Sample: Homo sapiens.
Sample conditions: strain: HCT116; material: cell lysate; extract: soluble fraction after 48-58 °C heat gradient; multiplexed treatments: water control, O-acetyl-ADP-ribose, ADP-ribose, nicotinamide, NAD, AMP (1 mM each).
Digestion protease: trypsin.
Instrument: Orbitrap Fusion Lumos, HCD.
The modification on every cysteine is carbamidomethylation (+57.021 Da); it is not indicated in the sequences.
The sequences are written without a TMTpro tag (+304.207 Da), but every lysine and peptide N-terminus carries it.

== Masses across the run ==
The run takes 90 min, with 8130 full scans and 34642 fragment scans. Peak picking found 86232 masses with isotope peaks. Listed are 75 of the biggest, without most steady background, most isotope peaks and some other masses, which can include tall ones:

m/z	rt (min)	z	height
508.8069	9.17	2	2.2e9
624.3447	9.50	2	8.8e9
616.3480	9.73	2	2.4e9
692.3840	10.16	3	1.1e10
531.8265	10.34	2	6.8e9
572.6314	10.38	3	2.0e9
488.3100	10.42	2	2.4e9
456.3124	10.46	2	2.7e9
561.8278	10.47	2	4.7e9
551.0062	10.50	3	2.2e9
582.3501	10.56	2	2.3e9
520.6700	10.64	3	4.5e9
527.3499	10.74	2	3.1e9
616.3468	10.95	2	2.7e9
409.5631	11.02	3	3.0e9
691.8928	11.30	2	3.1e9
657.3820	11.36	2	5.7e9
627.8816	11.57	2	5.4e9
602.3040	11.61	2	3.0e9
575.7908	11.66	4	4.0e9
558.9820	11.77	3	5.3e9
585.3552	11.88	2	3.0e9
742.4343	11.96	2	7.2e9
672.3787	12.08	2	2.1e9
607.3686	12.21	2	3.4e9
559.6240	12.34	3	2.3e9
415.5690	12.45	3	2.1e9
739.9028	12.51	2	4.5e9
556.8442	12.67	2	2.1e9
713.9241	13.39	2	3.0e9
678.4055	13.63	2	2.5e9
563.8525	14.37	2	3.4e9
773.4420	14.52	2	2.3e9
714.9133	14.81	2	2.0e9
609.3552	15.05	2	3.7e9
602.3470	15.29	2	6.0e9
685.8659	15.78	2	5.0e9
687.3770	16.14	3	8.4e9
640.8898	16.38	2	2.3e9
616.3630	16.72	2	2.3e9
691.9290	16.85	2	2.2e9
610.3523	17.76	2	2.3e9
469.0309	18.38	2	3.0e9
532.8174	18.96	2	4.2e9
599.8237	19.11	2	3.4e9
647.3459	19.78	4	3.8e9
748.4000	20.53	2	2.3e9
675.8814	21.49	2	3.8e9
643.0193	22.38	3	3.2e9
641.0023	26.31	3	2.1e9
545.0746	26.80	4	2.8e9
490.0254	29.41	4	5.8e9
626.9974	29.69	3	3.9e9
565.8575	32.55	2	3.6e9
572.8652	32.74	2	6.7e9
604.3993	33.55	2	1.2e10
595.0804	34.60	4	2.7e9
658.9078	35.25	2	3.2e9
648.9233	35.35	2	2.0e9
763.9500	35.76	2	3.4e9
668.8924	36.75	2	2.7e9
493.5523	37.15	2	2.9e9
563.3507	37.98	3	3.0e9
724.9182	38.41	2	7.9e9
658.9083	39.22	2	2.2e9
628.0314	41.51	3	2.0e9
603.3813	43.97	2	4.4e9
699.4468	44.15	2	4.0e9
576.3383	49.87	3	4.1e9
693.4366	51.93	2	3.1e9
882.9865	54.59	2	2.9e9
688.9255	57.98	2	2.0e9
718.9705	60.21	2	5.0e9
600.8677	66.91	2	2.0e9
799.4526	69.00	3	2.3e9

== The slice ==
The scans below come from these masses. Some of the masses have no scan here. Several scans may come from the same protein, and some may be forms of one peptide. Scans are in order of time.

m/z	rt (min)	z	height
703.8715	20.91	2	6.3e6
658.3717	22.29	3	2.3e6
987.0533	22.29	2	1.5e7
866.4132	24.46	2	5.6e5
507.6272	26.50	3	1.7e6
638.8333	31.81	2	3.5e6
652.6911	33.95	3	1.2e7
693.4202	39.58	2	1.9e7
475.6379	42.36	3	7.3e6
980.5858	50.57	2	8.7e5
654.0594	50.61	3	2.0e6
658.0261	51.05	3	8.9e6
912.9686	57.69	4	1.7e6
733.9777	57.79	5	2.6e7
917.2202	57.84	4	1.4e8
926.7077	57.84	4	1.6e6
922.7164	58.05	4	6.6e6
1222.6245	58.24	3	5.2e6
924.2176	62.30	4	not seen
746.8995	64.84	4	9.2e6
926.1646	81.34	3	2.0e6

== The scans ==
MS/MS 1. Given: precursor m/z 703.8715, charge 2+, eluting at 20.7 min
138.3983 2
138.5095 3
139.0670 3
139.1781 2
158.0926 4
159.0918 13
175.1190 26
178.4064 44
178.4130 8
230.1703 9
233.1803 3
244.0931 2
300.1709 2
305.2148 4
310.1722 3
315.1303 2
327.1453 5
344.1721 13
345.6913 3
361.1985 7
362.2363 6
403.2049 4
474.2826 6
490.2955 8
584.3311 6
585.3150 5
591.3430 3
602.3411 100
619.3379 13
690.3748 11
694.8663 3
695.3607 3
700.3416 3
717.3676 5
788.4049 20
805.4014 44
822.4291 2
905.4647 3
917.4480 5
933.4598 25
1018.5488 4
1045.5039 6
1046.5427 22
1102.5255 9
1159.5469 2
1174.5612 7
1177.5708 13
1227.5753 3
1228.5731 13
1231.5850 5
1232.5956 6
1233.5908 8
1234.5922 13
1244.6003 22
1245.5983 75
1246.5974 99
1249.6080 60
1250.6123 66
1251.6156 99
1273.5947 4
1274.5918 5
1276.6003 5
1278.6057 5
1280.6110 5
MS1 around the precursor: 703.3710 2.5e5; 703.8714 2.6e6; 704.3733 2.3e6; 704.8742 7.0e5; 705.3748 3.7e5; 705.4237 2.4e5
Best candidate: GQEADQLWR
ID confidence: confident
Protein: FYVE and coiled-coil domain-containing protein 1 (FYCO1, Q9BQS8)
Ions assigned:
m/z 175.1190: y1
m/z 361.1985: y2
m/z 474.2826: y3
m/z 602.3411: y4
m/z 717.3676: y5
m/z 788.4049: y6
m/z 917.4480: y7
m/z 1045.5039: y8
m/z 362.2363: b1
m/z 490.2955: b2
m/z 619.3379: b3
m/z 690.3748: b4
m/z 805.4014: b5
m/z 933.4598: b6
m/z 1046.5427: b7
m/z 158.0926: y1-NH3
m/z 344.1721: y2-NH3
m/z 584.3311: y4-H2O
m/z 585.3150: y4-NH3
m/z 700.3416: y5-NH3
m/z 591.3430: a3
m/z 905.4647: a6
m/z 1018.5488: a7
m/z 694.8663: parent-H2O^2
m/z 695.3607: parent-NH3^2
m/z 315.1303: int(ADQ)
m/z 159.0918: imm. W
m/z 305.2148: cleaved tag

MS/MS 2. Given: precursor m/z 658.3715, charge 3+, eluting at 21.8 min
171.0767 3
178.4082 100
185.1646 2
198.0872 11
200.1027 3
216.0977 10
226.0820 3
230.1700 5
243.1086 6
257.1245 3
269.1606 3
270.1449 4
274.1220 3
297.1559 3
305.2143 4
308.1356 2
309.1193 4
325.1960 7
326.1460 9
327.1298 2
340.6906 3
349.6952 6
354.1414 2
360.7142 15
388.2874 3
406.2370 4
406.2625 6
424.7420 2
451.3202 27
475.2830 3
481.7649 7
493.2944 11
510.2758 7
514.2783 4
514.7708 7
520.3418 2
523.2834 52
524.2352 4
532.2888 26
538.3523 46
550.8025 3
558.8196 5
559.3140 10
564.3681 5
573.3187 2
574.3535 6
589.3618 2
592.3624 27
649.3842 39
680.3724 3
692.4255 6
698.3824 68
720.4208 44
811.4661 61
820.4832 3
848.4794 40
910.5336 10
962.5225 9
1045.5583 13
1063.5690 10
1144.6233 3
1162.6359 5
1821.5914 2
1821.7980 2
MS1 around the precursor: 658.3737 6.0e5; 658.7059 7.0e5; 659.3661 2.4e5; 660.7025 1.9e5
Best candidate: TSVGAQNTVICSK
ID confidence: confident
Protein: Epithelial cell adhesion molecule (EPCAM, P16422)
Ions assigned:
m/z 451.3202: y1
m/z 538.3523: y2
m/z 698.3824: y3
m/z 349.6952: y3^2
m/z 811.4661: y4
m/z 406.2370: y4^2
m/z 910.5336: y5
m/z 523.2834: y12^3
m/z 406.2625: b1
m/z 493.2944: b2
m/z 592.3624: b3
m/z 649.3842: b4
m/z 720.4208: b5
m/z 848.4794: b6
m/z 962.5225: b7
m/z 1063.5690: b8
m/z 1162.6359: b9
m/z 520.3418: y2-H2O
m/z 680.3724: y3-H2O
m/z 340.6906: y3-H2O^2
m/z 475.2830: b2-H2O
m/z 574.3535: b3-H2O
m/z 1045.5583: b8-H2O
m/z 1144.6233: b9-H2O
m/z 564.3681: a3
m/z 692.4255: a5
m/z 820.4832: a6
m/z 198.0872: int(NT-H2O)
m/z 200.1027: int(AQ)
m/z 216.0977: int(NT)
m/z 243.1086: int(QN)
m/z 257.1245: int(GAQ)
m/z 274.1220: int(IC)
m/z 305.2143: cleaved tag

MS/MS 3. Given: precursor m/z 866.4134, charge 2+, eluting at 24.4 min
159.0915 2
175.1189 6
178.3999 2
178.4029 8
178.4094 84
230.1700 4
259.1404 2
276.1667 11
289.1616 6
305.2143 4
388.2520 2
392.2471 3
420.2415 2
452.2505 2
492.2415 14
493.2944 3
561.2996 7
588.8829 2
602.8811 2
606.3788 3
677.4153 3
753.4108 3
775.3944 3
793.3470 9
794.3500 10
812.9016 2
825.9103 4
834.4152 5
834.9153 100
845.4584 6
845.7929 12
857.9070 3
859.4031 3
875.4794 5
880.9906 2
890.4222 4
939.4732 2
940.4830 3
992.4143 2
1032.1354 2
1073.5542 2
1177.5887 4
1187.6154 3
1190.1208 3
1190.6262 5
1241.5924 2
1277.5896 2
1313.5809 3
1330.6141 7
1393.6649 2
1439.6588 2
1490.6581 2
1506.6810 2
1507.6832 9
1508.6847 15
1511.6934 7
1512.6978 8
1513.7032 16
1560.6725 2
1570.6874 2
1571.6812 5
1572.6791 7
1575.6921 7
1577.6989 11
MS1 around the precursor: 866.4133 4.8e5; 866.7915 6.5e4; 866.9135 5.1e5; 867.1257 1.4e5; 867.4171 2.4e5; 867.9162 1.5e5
Best candidate: STLAM[Oxidation]DWDSETR
ID confidence: fairly confident
Protein: Ubiquitin carboxyl-terminal hydrolase 4 (USP4, Q13107)
Ions assigned:
m/z 175.1189: y1
m/z 276.1667: y2
m/z 492.2415: y4
m/z 793.3470: y6
m/z 392.2471: b1
m/z 493.2944: b2
m/z 606.3788: b3
m/z 677.4153: b4
m/z 939.4732: b6
m/z 259.1404: y2-NH3
m/z 875.4794: b6-CH4SO
m/z 834.4152: parent-CH4SO^2
m/z 857.9070: parent-NH3^2
m/z 159.0915: imm. W
m/z 305.2143: cleaved tag

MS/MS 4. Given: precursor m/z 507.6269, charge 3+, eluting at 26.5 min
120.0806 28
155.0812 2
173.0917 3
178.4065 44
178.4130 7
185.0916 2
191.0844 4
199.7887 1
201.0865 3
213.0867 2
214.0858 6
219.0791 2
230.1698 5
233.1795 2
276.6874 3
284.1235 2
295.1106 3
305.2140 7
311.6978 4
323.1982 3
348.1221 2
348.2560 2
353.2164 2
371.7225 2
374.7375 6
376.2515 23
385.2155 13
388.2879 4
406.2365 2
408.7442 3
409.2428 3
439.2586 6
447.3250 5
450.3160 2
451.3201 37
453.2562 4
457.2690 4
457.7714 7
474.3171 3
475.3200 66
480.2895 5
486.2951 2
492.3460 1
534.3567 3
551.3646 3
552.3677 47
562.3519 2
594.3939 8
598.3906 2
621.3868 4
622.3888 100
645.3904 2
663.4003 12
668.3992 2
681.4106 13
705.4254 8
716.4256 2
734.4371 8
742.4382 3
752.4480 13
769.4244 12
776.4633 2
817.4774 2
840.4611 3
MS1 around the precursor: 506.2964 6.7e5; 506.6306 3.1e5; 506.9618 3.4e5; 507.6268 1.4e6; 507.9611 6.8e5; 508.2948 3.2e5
Best candidate: AVFM[Oxidation]AETK
ID confidence: confident
Protein: Argininosuccinate lyase (ASL, P04424)
Ions assigned:
m/z 451.3201: y1
m/z 552.3677: y2
m/z 276.6874: y2^2
m/z 681.4106: y3
m/z 752.4480: y4
m/z 376.2515: b1
m/z 475.3200: b2
m/z 622.3888: b3
m/z 769.4244: b4
m/z 840.4611: b5
m/z 534.3567: y2-H2O
m/z 663.4003: y3-H2O
m/z 734.4371: y4-H2O
m/z 705.4254: b4-CH4SO
m/z 776.4633: b5-CH4SO
m/z 348.2560: a1
m/z 447.3250: a2
m/z 594.3939: a3
m/z 486.2951: parent-CH4SO^3
m/z 173.0917: int(AE-CO)
m/z 191.0844: int(M[Oxidation]A-CO)
m/z 201.0865: int(AE)
m/z 219.0791: int(M[Oxidation]A)
m/z 295.1106: int(FM[Oxidation])
m/z 348.1221: int(M[Oxidation]AE)
m/z 120.0806: imm. F
m/z 305.2140: cleaved tag

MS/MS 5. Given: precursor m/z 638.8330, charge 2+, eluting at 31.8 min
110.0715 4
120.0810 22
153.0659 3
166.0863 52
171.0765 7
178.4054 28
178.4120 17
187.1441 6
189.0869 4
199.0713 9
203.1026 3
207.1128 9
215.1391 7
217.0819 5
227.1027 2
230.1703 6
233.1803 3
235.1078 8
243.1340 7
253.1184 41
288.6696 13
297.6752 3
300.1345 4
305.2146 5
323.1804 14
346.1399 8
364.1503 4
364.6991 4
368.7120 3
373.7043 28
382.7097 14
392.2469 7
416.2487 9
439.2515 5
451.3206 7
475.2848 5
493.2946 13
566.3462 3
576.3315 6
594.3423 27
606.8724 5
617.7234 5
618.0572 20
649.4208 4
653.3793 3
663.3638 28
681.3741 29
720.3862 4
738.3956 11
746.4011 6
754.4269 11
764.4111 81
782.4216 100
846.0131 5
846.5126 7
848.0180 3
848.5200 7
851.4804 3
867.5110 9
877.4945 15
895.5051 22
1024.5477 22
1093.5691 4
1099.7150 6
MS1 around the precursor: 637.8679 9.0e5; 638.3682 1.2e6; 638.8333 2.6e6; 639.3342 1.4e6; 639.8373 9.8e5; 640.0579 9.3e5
Best candidate: STTSTIESF
ID confidence: confident
Protein: Luc7-like protein 3 (LUC7L3, O95232)
Ions assigned:
m/z 166.0863: y1
m/z 253.1184: y2
m/z 392.2469: b1
m/z 493.2946: b2
m/z 594.3423: b3
m/z 681.3741: b4
m/z 782.4216: b5
m/z 895.5051: b6
m/z 1024.5477: b7
m/z 235.1078: y2-H2O
m/z 364.1503: y3-H2O
m/z 475.2848: b2-H2O
m/z 576.3315: b3-H2O
m/z 663.3638: b4-H2O
m/z 764.4111: b5-H2O
m/z 877.4945: b6-H2O
m/z 1093.5691: b8-H2O
m/z 566.3462: a3
m/z 653.3793: a4
m/z 754.4269: a5
m/z 867.5110: a6
m/z 171.0765: int(TS-H2O)
m/z 187.1441: int(TI-CO)
m/z 189.0869: int(TS)
m/z 199.0713: int(ES-H2O)
m/z 203.1026: int(TT)
m/z 215.1391: int(TI)
m/z 217.0819: int(ES)
m/z 243.1340: int(IE)
m/z 120.0810: imm. F
m/z 305.2146: cleaved tag

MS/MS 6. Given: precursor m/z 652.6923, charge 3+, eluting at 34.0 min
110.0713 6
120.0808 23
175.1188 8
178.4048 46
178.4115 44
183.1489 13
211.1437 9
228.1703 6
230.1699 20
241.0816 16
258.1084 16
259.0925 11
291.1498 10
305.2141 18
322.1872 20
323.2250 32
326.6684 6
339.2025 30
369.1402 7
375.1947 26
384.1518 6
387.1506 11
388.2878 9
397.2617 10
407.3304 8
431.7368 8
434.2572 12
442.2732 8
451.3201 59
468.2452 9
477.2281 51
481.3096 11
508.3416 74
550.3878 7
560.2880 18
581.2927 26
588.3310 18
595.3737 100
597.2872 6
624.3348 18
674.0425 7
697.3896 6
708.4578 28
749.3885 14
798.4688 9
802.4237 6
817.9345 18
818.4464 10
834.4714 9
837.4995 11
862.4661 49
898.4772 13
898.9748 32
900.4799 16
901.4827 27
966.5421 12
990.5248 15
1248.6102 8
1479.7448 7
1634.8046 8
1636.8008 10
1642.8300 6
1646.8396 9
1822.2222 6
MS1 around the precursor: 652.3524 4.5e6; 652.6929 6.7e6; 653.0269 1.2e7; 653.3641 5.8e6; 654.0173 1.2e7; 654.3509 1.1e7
Best candidate: EM[Oxidation]APLQEELSGK
ID confidence: confident
Protein: FYVE and coiled-coil domain-containing protein 1 (FYCO1, Q9BQS8)
Ions assigned:
m/z 451.3201: y1
m/z 508.3416: y2
m/z 595.3737: y3
m/z 708.4578: y4
m/z 837.4995: y5
m/z 966.5421: y6
m/z 434.2572: b1
m/z 581.2927: b2
m/z 749.3885: b4
m/z 862.4661: b5
m/z 990.5248: b6
m/z 1248.6102: b8
m/z 588.3310: b3-CH4SO
m/z 798.4688: b5-CH4SO
m/z 624.3348: a3
m/z 834.4714: a5
m/z 339.2025: int(PLQ)
m/z 369.1402: int(QEE-H2O)
m/z 387.1506: int(QEE)
m/z 468.2452: int(PLQE)
m/z 597.2872: int(PLQEE)
m/z 305.2141: cleaved tag

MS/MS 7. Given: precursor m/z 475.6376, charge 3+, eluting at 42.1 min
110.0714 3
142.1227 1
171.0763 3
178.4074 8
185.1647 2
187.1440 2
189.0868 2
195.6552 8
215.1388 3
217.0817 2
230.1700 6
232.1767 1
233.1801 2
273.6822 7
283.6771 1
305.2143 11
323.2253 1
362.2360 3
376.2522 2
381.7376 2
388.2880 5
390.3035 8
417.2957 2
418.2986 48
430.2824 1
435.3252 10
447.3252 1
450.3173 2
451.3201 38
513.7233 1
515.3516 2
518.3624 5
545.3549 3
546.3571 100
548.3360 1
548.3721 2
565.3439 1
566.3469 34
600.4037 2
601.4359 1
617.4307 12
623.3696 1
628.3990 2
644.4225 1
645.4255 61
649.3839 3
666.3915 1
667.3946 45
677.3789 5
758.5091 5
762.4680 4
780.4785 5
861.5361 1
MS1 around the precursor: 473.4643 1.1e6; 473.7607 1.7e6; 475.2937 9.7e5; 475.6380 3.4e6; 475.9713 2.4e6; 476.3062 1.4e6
Best candidate: IQVLTDK
ID confidence: tentative
Other possibilities: LQVLTDK (tentative)
Mass alone cannot separate the I and L versions.
Protein: Luc7-like protein 3 (LUC7L3, O95232) (or a close relative)
Ions assigned (first sequence):
m/z 451.3201: y1
m/z 566.3469: y2
m/z 283.6771: y2^2
m/z 667.3946: y3
m/z 780.4785: y4
m/z 418.2986: b1
m/z 546.3571: b2
m/z 645.4255: b3
m/z 758.5091: b4
m/z 548.3360: y2-H2O
m/z 649.3839: y3-H2O
m/z 762.4680: y4-H2O
m/z 381.7376: y4-H2O^2
m/z 861.5361: y5-H2O
m/z 628.3990: b3-NH3
m/z 390.3035: a1
m/z 518.3624: a2
m/z 617.4307: a3
m/z 187.1440: int(LT-CO)
m/z 189.0868: int(TD-CO)
m/z 215.1388: int(LT)
m/z 217.0817: int(TD)
m/z 305.2143: cleaved tag

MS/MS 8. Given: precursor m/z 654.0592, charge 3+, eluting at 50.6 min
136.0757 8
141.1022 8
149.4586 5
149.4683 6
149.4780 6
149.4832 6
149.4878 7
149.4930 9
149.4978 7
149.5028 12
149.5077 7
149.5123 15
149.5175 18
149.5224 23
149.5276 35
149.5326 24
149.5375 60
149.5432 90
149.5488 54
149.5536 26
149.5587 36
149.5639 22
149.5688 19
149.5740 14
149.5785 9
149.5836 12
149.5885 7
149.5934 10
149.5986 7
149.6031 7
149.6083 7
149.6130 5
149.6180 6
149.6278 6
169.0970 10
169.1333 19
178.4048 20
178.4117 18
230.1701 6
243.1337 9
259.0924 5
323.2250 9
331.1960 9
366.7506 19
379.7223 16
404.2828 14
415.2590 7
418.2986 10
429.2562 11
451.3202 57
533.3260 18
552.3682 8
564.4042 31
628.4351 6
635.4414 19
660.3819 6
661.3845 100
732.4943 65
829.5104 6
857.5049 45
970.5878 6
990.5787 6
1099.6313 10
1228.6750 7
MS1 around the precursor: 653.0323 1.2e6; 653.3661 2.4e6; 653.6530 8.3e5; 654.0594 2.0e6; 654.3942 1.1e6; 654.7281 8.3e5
Best candidate: VEQPVIEEPALK
ID confidence: confident
Protein: Lysine-rich nucleolar protein 1 (KNOP1, Q1ED39)
Ions assigned:
m/z 451.3202: y1
m/z 564.4042: y2
m/z 635.4414: y3
m/z 732.4943: y4
m/z 366.7506: y4^2
m/z 990.5787: y6
m/z 404.2828: b1
m/z 533.3260: b2
m/z 661.3845: b3
m/z 857.5049: b5
m/z 970.5878: b6
m/z 1099.6313: b7
m/z 1228.6750: b8
m/z 829.5104: a5

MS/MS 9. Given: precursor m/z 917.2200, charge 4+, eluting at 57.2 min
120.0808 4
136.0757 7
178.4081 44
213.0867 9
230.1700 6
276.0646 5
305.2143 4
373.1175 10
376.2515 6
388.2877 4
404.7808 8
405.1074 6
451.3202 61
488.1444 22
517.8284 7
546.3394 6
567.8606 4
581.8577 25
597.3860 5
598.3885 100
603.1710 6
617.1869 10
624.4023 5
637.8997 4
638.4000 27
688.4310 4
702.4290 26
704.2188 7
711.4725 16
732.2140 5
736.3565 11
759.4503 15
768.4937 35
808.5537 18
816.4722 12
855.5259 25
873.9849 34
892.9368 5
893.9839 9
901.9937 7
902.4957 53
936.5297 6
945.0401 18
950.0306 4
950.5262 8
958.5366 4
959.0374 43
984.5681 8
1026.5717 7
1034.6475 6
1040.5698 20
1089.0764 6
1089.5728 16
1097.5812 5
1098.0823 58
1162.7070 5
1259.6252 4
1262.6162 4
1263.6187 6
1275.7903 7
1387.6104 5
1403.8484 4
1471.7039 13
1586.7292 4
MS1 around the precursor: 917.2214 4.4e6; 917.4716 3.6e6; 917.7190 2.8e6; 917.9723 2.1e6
Best candidate: AKPEGALQNNDGLYDPDCDESGLFK
ID confidence: confident
Protein: Epithelial cell adhesion molecule (EPCAM, P16422)
Ions assigned:
m/z 451.3202: y1
m/z 598.3885: y2
m/z 711.4725: y3
m/z 768.4937: y4
m/z 855.5259: y5
m/z 984.5681: y6
m/z 1259.6252: y8
m/z 1471.7039: y10
m/z 736.3565: y10^2
m/z 1586.7292: y11
m/z 376.2515: b1
m/z 808.5537: b2
m/z 404.7808: b2^2
m/z 1034.6475: b4
m/z 517.8284: b4^2
m/z 546.3394: b5^2
m/z 1162.7070: b6
m/z 581.8577: b6^2
m/z 1275.7903: b7
m/z 638.4000: b7^2
m/z 1403.8484: b8
m/z 702.4290: b8^2
m/z 759.4503: b9^2
m/z 816.4722: b10^2
m/z 873.9849: b11^2
m/z 902.4957: b12^2
m/z 959.0374: b13^2
m/z 1040.5698: b14^2
m/z 1098.0823: b15^2
m/z 893.9839: b12-NH3^2
m/z 950.0306: b13-H2O^2
m/z 950.5262: b13-NH3^2
m/z 1089.0764: b15-H2O^2
m/z 1089.5728: b15-NH3^2
m/z 213.0867: int(DP)
m/z 276.0646: int(DC)
m/z 373.1175: int(PDC)
m/z 405.1074: int(CDE)
m/z 488.1444: int(DPDC)
m/z 617.1869: int(PDCDE)
m/z 704.2188: int(PDCDES)
m/z 120.0808: imm. F
m/z 136.0757: imm. Y
m/z 305.2143: cleaved tag

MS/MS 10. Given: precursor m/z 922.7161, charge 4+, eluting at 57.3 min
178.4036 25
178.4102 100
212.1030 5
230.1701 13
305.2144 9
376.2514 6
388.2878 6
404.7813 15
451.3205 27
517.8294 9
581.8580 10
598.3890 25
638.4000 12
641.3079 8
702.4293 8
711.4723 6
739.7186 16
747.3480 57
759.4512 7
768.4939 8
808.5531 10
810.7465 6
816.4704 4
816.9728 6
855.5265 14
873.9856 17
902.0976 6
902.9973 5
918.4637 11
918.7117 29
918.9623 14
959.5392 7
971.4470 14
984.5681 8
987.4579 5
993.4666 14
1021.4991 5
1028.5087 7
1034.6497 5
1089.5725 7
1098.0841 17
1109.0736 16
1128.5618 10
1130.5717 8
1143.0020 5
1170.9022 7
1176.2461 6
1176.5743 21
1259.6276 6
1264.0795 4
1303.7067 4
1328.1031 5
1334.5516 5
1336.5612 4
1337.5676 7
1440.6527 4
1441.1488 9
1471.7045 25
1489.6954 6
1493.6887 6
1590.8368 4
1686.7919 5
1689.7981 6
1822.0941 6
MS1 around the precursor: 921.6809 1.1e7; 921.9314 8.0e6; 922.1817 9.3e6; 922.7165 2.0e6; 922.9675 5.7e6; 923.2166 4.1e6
Relative to scan 9, the neutral mass is about 21.98 Da heavier. Shared peaks include that scan's b11^2, b15^2, y1, y2, y3, y4, y5 and y6. Shifted by that mass, divided by the ion's charge: scan 9's y10 to 1493.6887, y10^2 to 747.3480.
Best candidate: AKPEGALQNNDGLYDPDCDESGLFK with a sodium ion in place of a proton (+21.982 Da) (unlocalised)
ID confidence: fairly confident
Protein: Epithelial cell adhesion molecule (EPCAM, P16422)
Ions assigned:
m/z 451.3205: y1
m/z 598.3890: y2
m/z 711.4723: y3
m/z 768.4939: y4
m/z 855.5265: y5
m/z 984.5681: y6
m/z 641.3079: y8^2
m/z 1493.6887: y10
m/z 747.3480: y10^2
m/z 971.4470: y14^2
m/z 1143.0020: y17^2
m/z 1440.6527: y23^2
m/z 376.2514: b1
m/z 808.5531: b2
m/z 404.7813: b2^2
m/z 1034.6497: b4
m/z 517.8294: b4^2
m/z 581.8580: b6^2
m/z 638.4000: b7^2
m/z 702.4293: b8^2
m/z 759.4512: b9^2
m/z 816.4704: b10^2
m/z 873.9856: b11^2
m/z 1098.0841: b15^2
m/z 1089.5725: b15-NH3^2
m/z 918.4637: parent-NH3^4
m/z 305.2144: cleaved tag
m/z 816.9728: b10^2+i
m/z 918.7117: parent-NH3^4+i
m/z 918.9623: parent-NH3^4+2i
m/z 1441.1488: y23^2+i

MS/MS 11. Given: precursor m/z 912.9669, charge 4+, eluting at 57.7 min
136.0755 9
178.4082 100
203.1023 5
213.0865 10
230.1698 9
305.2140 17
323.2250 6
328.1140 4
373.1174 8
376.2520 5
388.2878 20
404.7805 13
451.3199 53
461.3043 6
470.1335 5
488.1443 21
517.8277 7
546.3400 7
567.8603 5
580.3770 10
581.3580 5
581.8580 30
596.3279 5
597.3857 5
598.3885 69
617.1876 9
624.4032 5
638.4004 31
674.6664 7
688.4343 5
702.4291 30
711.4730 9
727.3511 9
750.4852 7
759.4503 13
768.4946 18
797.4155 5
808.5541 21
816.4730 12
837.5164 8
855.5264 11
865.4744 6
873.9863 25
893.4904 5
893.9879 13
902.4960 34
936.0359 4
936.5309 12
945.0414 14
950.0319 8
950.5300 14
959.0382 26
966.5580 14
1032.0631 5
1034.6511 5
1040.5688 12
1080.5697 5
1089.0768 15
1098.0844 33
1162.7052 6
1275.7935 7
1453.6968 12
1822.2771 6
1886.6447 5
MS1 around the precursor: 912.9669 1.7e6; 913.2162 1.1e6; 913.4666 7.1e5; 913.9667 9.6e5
Best candidate: none found

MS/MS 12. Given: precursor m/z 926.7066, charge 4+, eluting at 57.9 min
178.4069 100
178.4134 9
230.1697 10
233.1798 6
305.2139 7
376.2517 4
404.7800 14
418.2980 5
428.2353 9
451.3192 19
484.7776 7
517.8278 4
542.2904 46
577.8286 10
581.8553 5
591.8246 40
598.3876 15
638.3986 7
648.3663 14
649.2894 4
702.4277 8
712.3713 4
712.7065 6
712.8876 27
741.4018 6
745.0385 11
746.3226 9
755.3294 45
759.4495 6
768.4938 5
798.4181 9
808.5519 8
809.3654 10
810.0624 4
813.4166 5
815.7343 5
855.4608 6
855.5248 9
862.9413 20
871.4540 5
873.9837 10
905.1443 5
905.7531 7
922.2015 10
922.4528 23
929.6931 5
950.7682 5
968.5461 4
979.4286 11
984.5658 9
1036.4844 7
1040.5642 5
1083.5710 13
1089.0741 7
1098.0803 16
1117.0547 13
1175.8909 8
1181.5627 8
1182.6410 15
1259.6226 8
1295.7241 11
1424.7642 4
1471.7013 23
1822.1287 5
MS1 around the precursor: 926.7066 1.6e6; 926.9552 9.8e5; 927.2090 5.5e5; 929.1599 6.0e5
Relative to scan 9, this peptide measures about 37.95 Da heavier. Recurring here: that scan's b14^2, b15^2, y1, y2, y4, y5, y6 and y8. Shifted by that mass, divided by the ion's charge: that scan's y10^2 to 755.3294.
Best candidate: AKPEGALQNNDGLYDPDCDESGLFK with a calcium ion in place of two protons (+37.947 Da); the site is not settled
ID confidence: fairly confident
Protein: Epithelial cell adhesion molecule (EPCAM, P16422)
Ions assigned:
m/z 451.3192: y1
m/z 598.3876: y2
m/z 768.4938: y4
m/z 855.5248: y5
m/z 984.5658: y6
m/z 1259.6226: y8
m/z 755.3294: y10^2
m/z 979.4286: y14^2
m/z 376.2517: b1
m/z 808.5519: b2
m/z 404.7800: b2^2
m/z 517.8278: b4^2
m/z 581.8553: b6^2
m/z 638.3986: b7^2
m/z 702.4277: b8^2
m/z 759.4495: b9^2
m/z 873.9837: b11^2
m/z 1040.5642: b14^2
m/z 1098.0803: b15^2
m/z 746.3226: y10-H2O^2
m/z 1089.0741: b15-H2O^2
m/z 922.2015: parent-H2O^4
m/z 922.4528: parent-NH3^4
m/z 305.2139: cleaved tag

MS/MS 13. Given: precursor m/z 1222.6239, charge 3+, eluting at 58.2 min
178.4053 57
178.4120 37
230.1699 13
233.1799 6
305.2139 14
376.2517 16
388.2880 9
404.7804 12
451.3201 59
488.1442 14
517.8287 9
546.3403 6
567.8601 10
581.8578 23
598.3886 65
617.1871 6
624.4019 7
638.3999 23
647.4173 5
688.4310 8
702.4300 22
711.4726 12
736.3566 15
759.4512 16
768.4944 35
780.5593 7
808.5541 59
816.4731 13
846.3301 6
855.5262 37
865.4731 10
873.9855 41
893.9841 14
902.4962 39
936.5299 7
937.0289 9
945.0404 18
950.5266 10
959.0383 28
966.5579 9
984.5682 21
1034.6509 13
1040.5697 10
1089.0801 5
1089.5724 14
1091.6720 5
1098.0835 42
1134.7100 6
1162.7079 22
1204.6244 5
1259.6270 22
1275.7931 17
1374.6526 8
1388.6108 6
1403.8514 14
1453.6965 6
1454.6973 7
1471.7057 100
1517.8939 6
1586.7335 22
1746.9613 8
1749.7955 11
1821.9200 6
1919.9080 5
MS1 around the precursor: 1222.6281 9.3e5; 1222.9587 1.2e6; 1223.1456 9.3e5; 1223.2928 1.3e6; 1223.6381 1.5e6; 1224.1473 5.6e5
The same neutral mass as scan 9, in a different charge state. Shared peaks include that scan's y3, y4, y5, y6, y8, y10, y10^2 and y11.
Best candidate: AKPEGALQNNDGLYDPDCDESGLFK
ID confidence: confident
Protein: Epithelial cell adhesion molecule (EPCAM, P16422)
Ions assigned:
m/z 451.3201: y1
m/z 598.3886: y2
m/z 711.4726: y3
m/z 768.4944: y4
m/z 855.5262: y5
m/z 984.5682: y6
m/z 1259.6270: y8
m/z 1374.6526: y9
m/z 1471.7057: y10
m/z 736.3566: y10^2
m/z 1586.7335: y11
m/z 1749.7955: y12
m/z 1919.9080: y14
m/z 376.2517: b1
m/z 808.5541: b2
m/z 404.7804: b2^2
m/z 1034.6509: b4
m/z 517.8287: b4^2
m/z 1091.6720: b5
m/z 546.3403: b5^2
m/z 1162.7079: b6
m/z 581.8578: b6^2
m/z 1275.7931: b7
m/z 638.3999: b7^2
m/z 1403.8514: b8
m/z 702.4300: b8^2
m/z 1517.8939: b9
m/z 759.4512: b9^2
m/z 816.4731: b10^2
m/z 1746.9613: b11
m/z 873.9855: b11^2
m/z 902.4962: b12^2
m/z 959.0383: b13^2
m/z 1040.5697: b14^2
m/z 1098.0835: b15^2
m/z 966.5579: y6-H2O
m/z 1453.6965: y10-H2O
m/z 865.4731: b11-NH3^2
m/z 893.9841: b12-NH3^2
m/z 950.5266: b13-NH3^2
m/z 1089.0801: b15-H2O^2
m/z 1089.5724: b15-NH3^2
m/z 780.5593: a2
m/z 1134.7100: a6
m/z 488.1442: int(DPDC)
m/z 617.1871: int(PDCDE)
m/z 305.2139: cleaved tag
m/z 1454.6973: y10-H2O+i

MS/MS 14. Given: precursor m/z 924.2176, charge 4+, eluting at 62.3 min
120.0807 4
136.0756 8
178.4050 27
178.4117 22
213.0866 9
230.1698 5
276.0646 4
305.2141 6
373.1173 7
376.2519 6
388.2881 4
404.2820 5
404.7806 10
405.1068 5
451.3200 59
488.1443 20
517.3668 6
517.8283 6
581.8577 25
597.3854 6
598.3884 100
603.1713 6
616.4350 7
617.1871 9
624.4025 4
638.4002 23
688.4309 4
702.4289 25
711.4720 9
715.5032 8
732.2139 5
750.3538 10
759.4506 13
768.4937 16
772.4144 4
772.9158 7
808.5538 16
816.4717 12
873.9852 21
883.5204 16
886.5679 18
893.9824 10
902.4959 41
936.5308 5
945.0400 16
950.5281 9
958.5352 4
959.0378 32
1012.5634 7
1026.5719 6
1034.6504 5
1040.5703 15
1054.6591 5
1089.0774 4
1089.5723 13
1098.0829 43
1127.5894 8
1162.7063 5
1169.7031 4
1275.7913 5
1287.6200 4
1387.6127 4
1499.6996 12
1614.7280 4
Relative to scan 9, this peptide measures about 27.99 Da heavier. Recurring here: scan 9's b12^2, b13^2, b14^2, b15^2, y1, y2, y3 and y4. Shifted by that mass, divided by the ion's charge: that scan's y5 to 883.5204, y6 to 1012.5634, y8 to 1287.6200, y10 to 1499.6996, y10^2 to 750.3538.
Best candidate: AKPEGALQNNDGLYDPDCDES[Formyl]GLFK
ID confidence: fairly confident
Protein: Epithelial cell adhesion molecule (EPCAM, P16422)
Ions assigned:
m/z 451.3200: y1
m/z 598.3884: y2
m/z 711.4720: y3
m/z 768.4937: y4
m/z 883.5204: y5
m/z 1012.5634: y6
m/z 1127.5894: y7
m/z 1287.6200: y8
m/z 1499.6996: y10
m/z 750.3538: y10^2
m/z 1614.7280: y11
m/z 376.2519: b1
m/z 808.5538: b2
m/z 404.7806: b2^2
m/z 1034.6504: b4
m/z 517.8283: b4^2
m/z 1162.7063: b6
m/z 581.8577: b6^2
m/z 1275.7913: b7
m/z 638.4002: b7^2
m/z 702.4289: b8^2
m/z 759.4506: b9^2
m/z 816.4717: b10^2
m/z 873.9852: b11^2
m/z 902.4959: b12^2
m/z 959.0378: b13^2
m/z 1040.5703: b14^2
m/z 1098.0829: b15^2
m/z 893.9824: b12-NH3^2
m/z 950.5281: b13-NH3^2
m/z 1089.0774: b15-H2O^2
m/z 1089.5723: b15-NH3^2
m/z 213.0866: int(DP)
m/z 276.0646: int(DC)
m/z 373.1173: int(PDC)
m/z 405.1068: int(CDE)
m/z 488.1443: int(DPDC)
m/z 617.1871: int(PDCDE)
m/z 732.2139: int(PDCDES[Formyl])
m/z 120.0807: imm. F
m/z 136.0756: imm. Y
m/z 305.2141: cleaved tag

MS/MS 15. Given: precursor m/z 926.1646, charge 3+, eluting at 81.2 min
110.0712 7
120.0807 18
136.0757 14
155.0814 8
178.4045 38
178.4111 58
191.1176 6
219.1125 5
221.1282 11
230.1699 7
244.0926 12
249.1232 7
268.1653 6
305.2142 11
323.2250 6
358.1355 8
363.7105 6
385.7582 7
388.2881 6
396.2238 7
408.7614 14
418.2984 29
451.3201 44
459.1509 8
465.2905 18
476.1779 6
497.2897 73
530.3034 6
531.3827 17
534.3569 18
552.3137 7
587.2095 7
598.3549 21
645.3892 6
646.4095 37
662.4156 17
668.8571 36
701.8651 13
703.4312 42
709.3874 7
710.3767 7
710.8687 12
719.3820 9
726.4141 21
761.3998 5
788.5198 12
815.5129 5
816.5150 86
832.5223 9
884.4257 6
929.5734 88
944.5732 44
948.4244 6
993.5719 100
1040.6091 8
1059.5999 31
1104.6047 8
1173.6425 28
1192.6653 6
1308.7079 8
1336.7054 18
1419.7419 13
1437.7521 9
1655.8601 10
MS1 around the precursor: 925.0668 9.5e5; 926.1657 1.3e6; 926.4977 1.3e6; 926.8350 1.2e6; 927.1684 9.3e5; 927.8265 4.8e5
Best candidate: LLDGIQDNYTFAQPGIQM[Oxidation]K
ID confidence: confident
Protein: TBC1 domain family member 22A (TBC1D22A, Q8WUA7)
Ions assigned:
m/z 451.3201: y1
m/z 598.3549: y2
m/z 726.4141: y3
m/z 363.7105: y3^2
m/z 993.5719: y6
m/z 497.2897: y6^2
m/z 1192.6653: y8
m/z 418.2984: b1
m/z 531.3827: b2
m/z 646.4095: b3
m/z 703.4312: b4
m/z 816.5150: b5
m/z 944.5732: b6
m/z 1059.5999: b7
m/z 1173.6425: b8
m/z 1336.7054: b9
m/z 1437.7521: b10
m/z 1655.8601: b12
m/z 534.3569: y2-CH4SO
m/z 662.4156: y3-CH4SO
m/z 709.3874: y3-NH3
m/z 832.5223: y5-CH4SO
m/z 929.5734: y6-CH4SO
m/z 465.2905: y6-CH4SO^2
m/z 1104.6047: y7-NH3
m/z 1419.7419: b10-H2O
m/z 788.5198: a5
m/z 1308.7079: a9
m/z 155.0814: int(PG)
m/z 191.1176: int(FA-CO)
m/z 219.1125: int(FA)
m/z 221.1282: int(TF-CO)
m/z 244.0926: int(QD)
m/z 249.1232: int(TF)
m/z 268.1653: int(PGI)
m/z 358.1355: int(QDN)
m/z 396.2238: int(QPGI)
m/z 120.0807: imm. F
m/z 136.0757: imm. Y
m/z 305.2142: cleaved tag

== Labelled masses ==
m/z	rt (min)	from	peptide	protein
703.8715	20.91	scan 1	GQEADQLWR	FYCO1
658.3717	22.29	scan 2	TSVGAQNTVICSK	EPCAM
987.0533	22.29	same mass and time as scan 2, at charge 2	TSVGAQNTVICSK	EPCAM
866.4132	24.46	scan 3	STLAM[Oxidation]DWDSETR	USP4
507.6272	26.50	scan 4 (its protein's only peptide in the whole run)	AVFM[Oxidation]AETK	ASL (rests on one peptide)
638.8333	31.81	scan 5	STTSTIESF	LUC7L3
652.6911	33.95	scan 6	EM[Oxidation]APLQEELSGK	FYCO1
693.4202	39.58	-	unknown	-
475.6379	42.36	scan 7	IQVLTDK (I or L uncertain)	LUC7L3 (or a close relative)
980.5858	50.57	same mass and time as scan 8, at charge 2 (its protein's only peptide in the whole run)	VEQPVIEEPALK	KNOP1 (rests on one peptide)
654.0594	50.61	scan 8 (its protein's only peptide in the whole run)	VEQPVIEEPALK	KNOP1 (rests on one peptide)
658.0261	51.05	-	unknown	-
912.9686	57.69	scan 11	unknown	-
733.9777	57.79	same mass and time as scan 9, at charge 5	AKPEGALQNNDGLYDPDCDESGLFK	EPCAM
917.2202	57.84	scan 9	AKPEGALQNNDGLYDPDCDESGLFK	EPCAM
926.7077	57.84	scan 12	AKPEGALQNNDGLYDPDCDESGLFK + a calcium ion in place of two protons (+37.947 Da) (site open)	EPCAM
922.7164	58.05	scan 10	AKPEGALQNNDGLYDPDCDESGLFK and a sodium ion in place of a proton (+21.982 Da), position not fixed by the fragments	EPCAM
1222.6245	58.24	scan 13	AKPEGALQNNDGLYDPDCDESGLFK	EPCAM
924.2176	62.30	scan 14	AKPEGALQNNDGLYDPDCDES[Formyl]GLFK	EPCAM
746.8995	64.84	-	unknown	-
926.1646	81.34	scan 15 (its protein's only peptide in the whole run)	LLDGIQDNYTFAQPGIQM[Oxidation]K	TBC1D22A (rests on one peptide)

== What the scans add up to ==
- Scans 1 and 6: 2 peptides of FYVE and coiled-coil domain-containing protein 1 (FYCO1, Q9BQS8). These scans cover residues 451-471 of its 1478 residues.
- Scans 2, 9, 10, 12, 13 and 14: 2 peptides of Epithelial cell adhesion molecule (EPCAM, P16422). These scans cover residues 49-61 and 82-106 of its 314 residues.
- Scans 5 and 7: 2 peptides of Luc7-like protein 3 (LUC7L3, O95232). These scans cover residues 129-135 and 174-182 of its 432 residues. 1 of the peptides could also come from a close relative.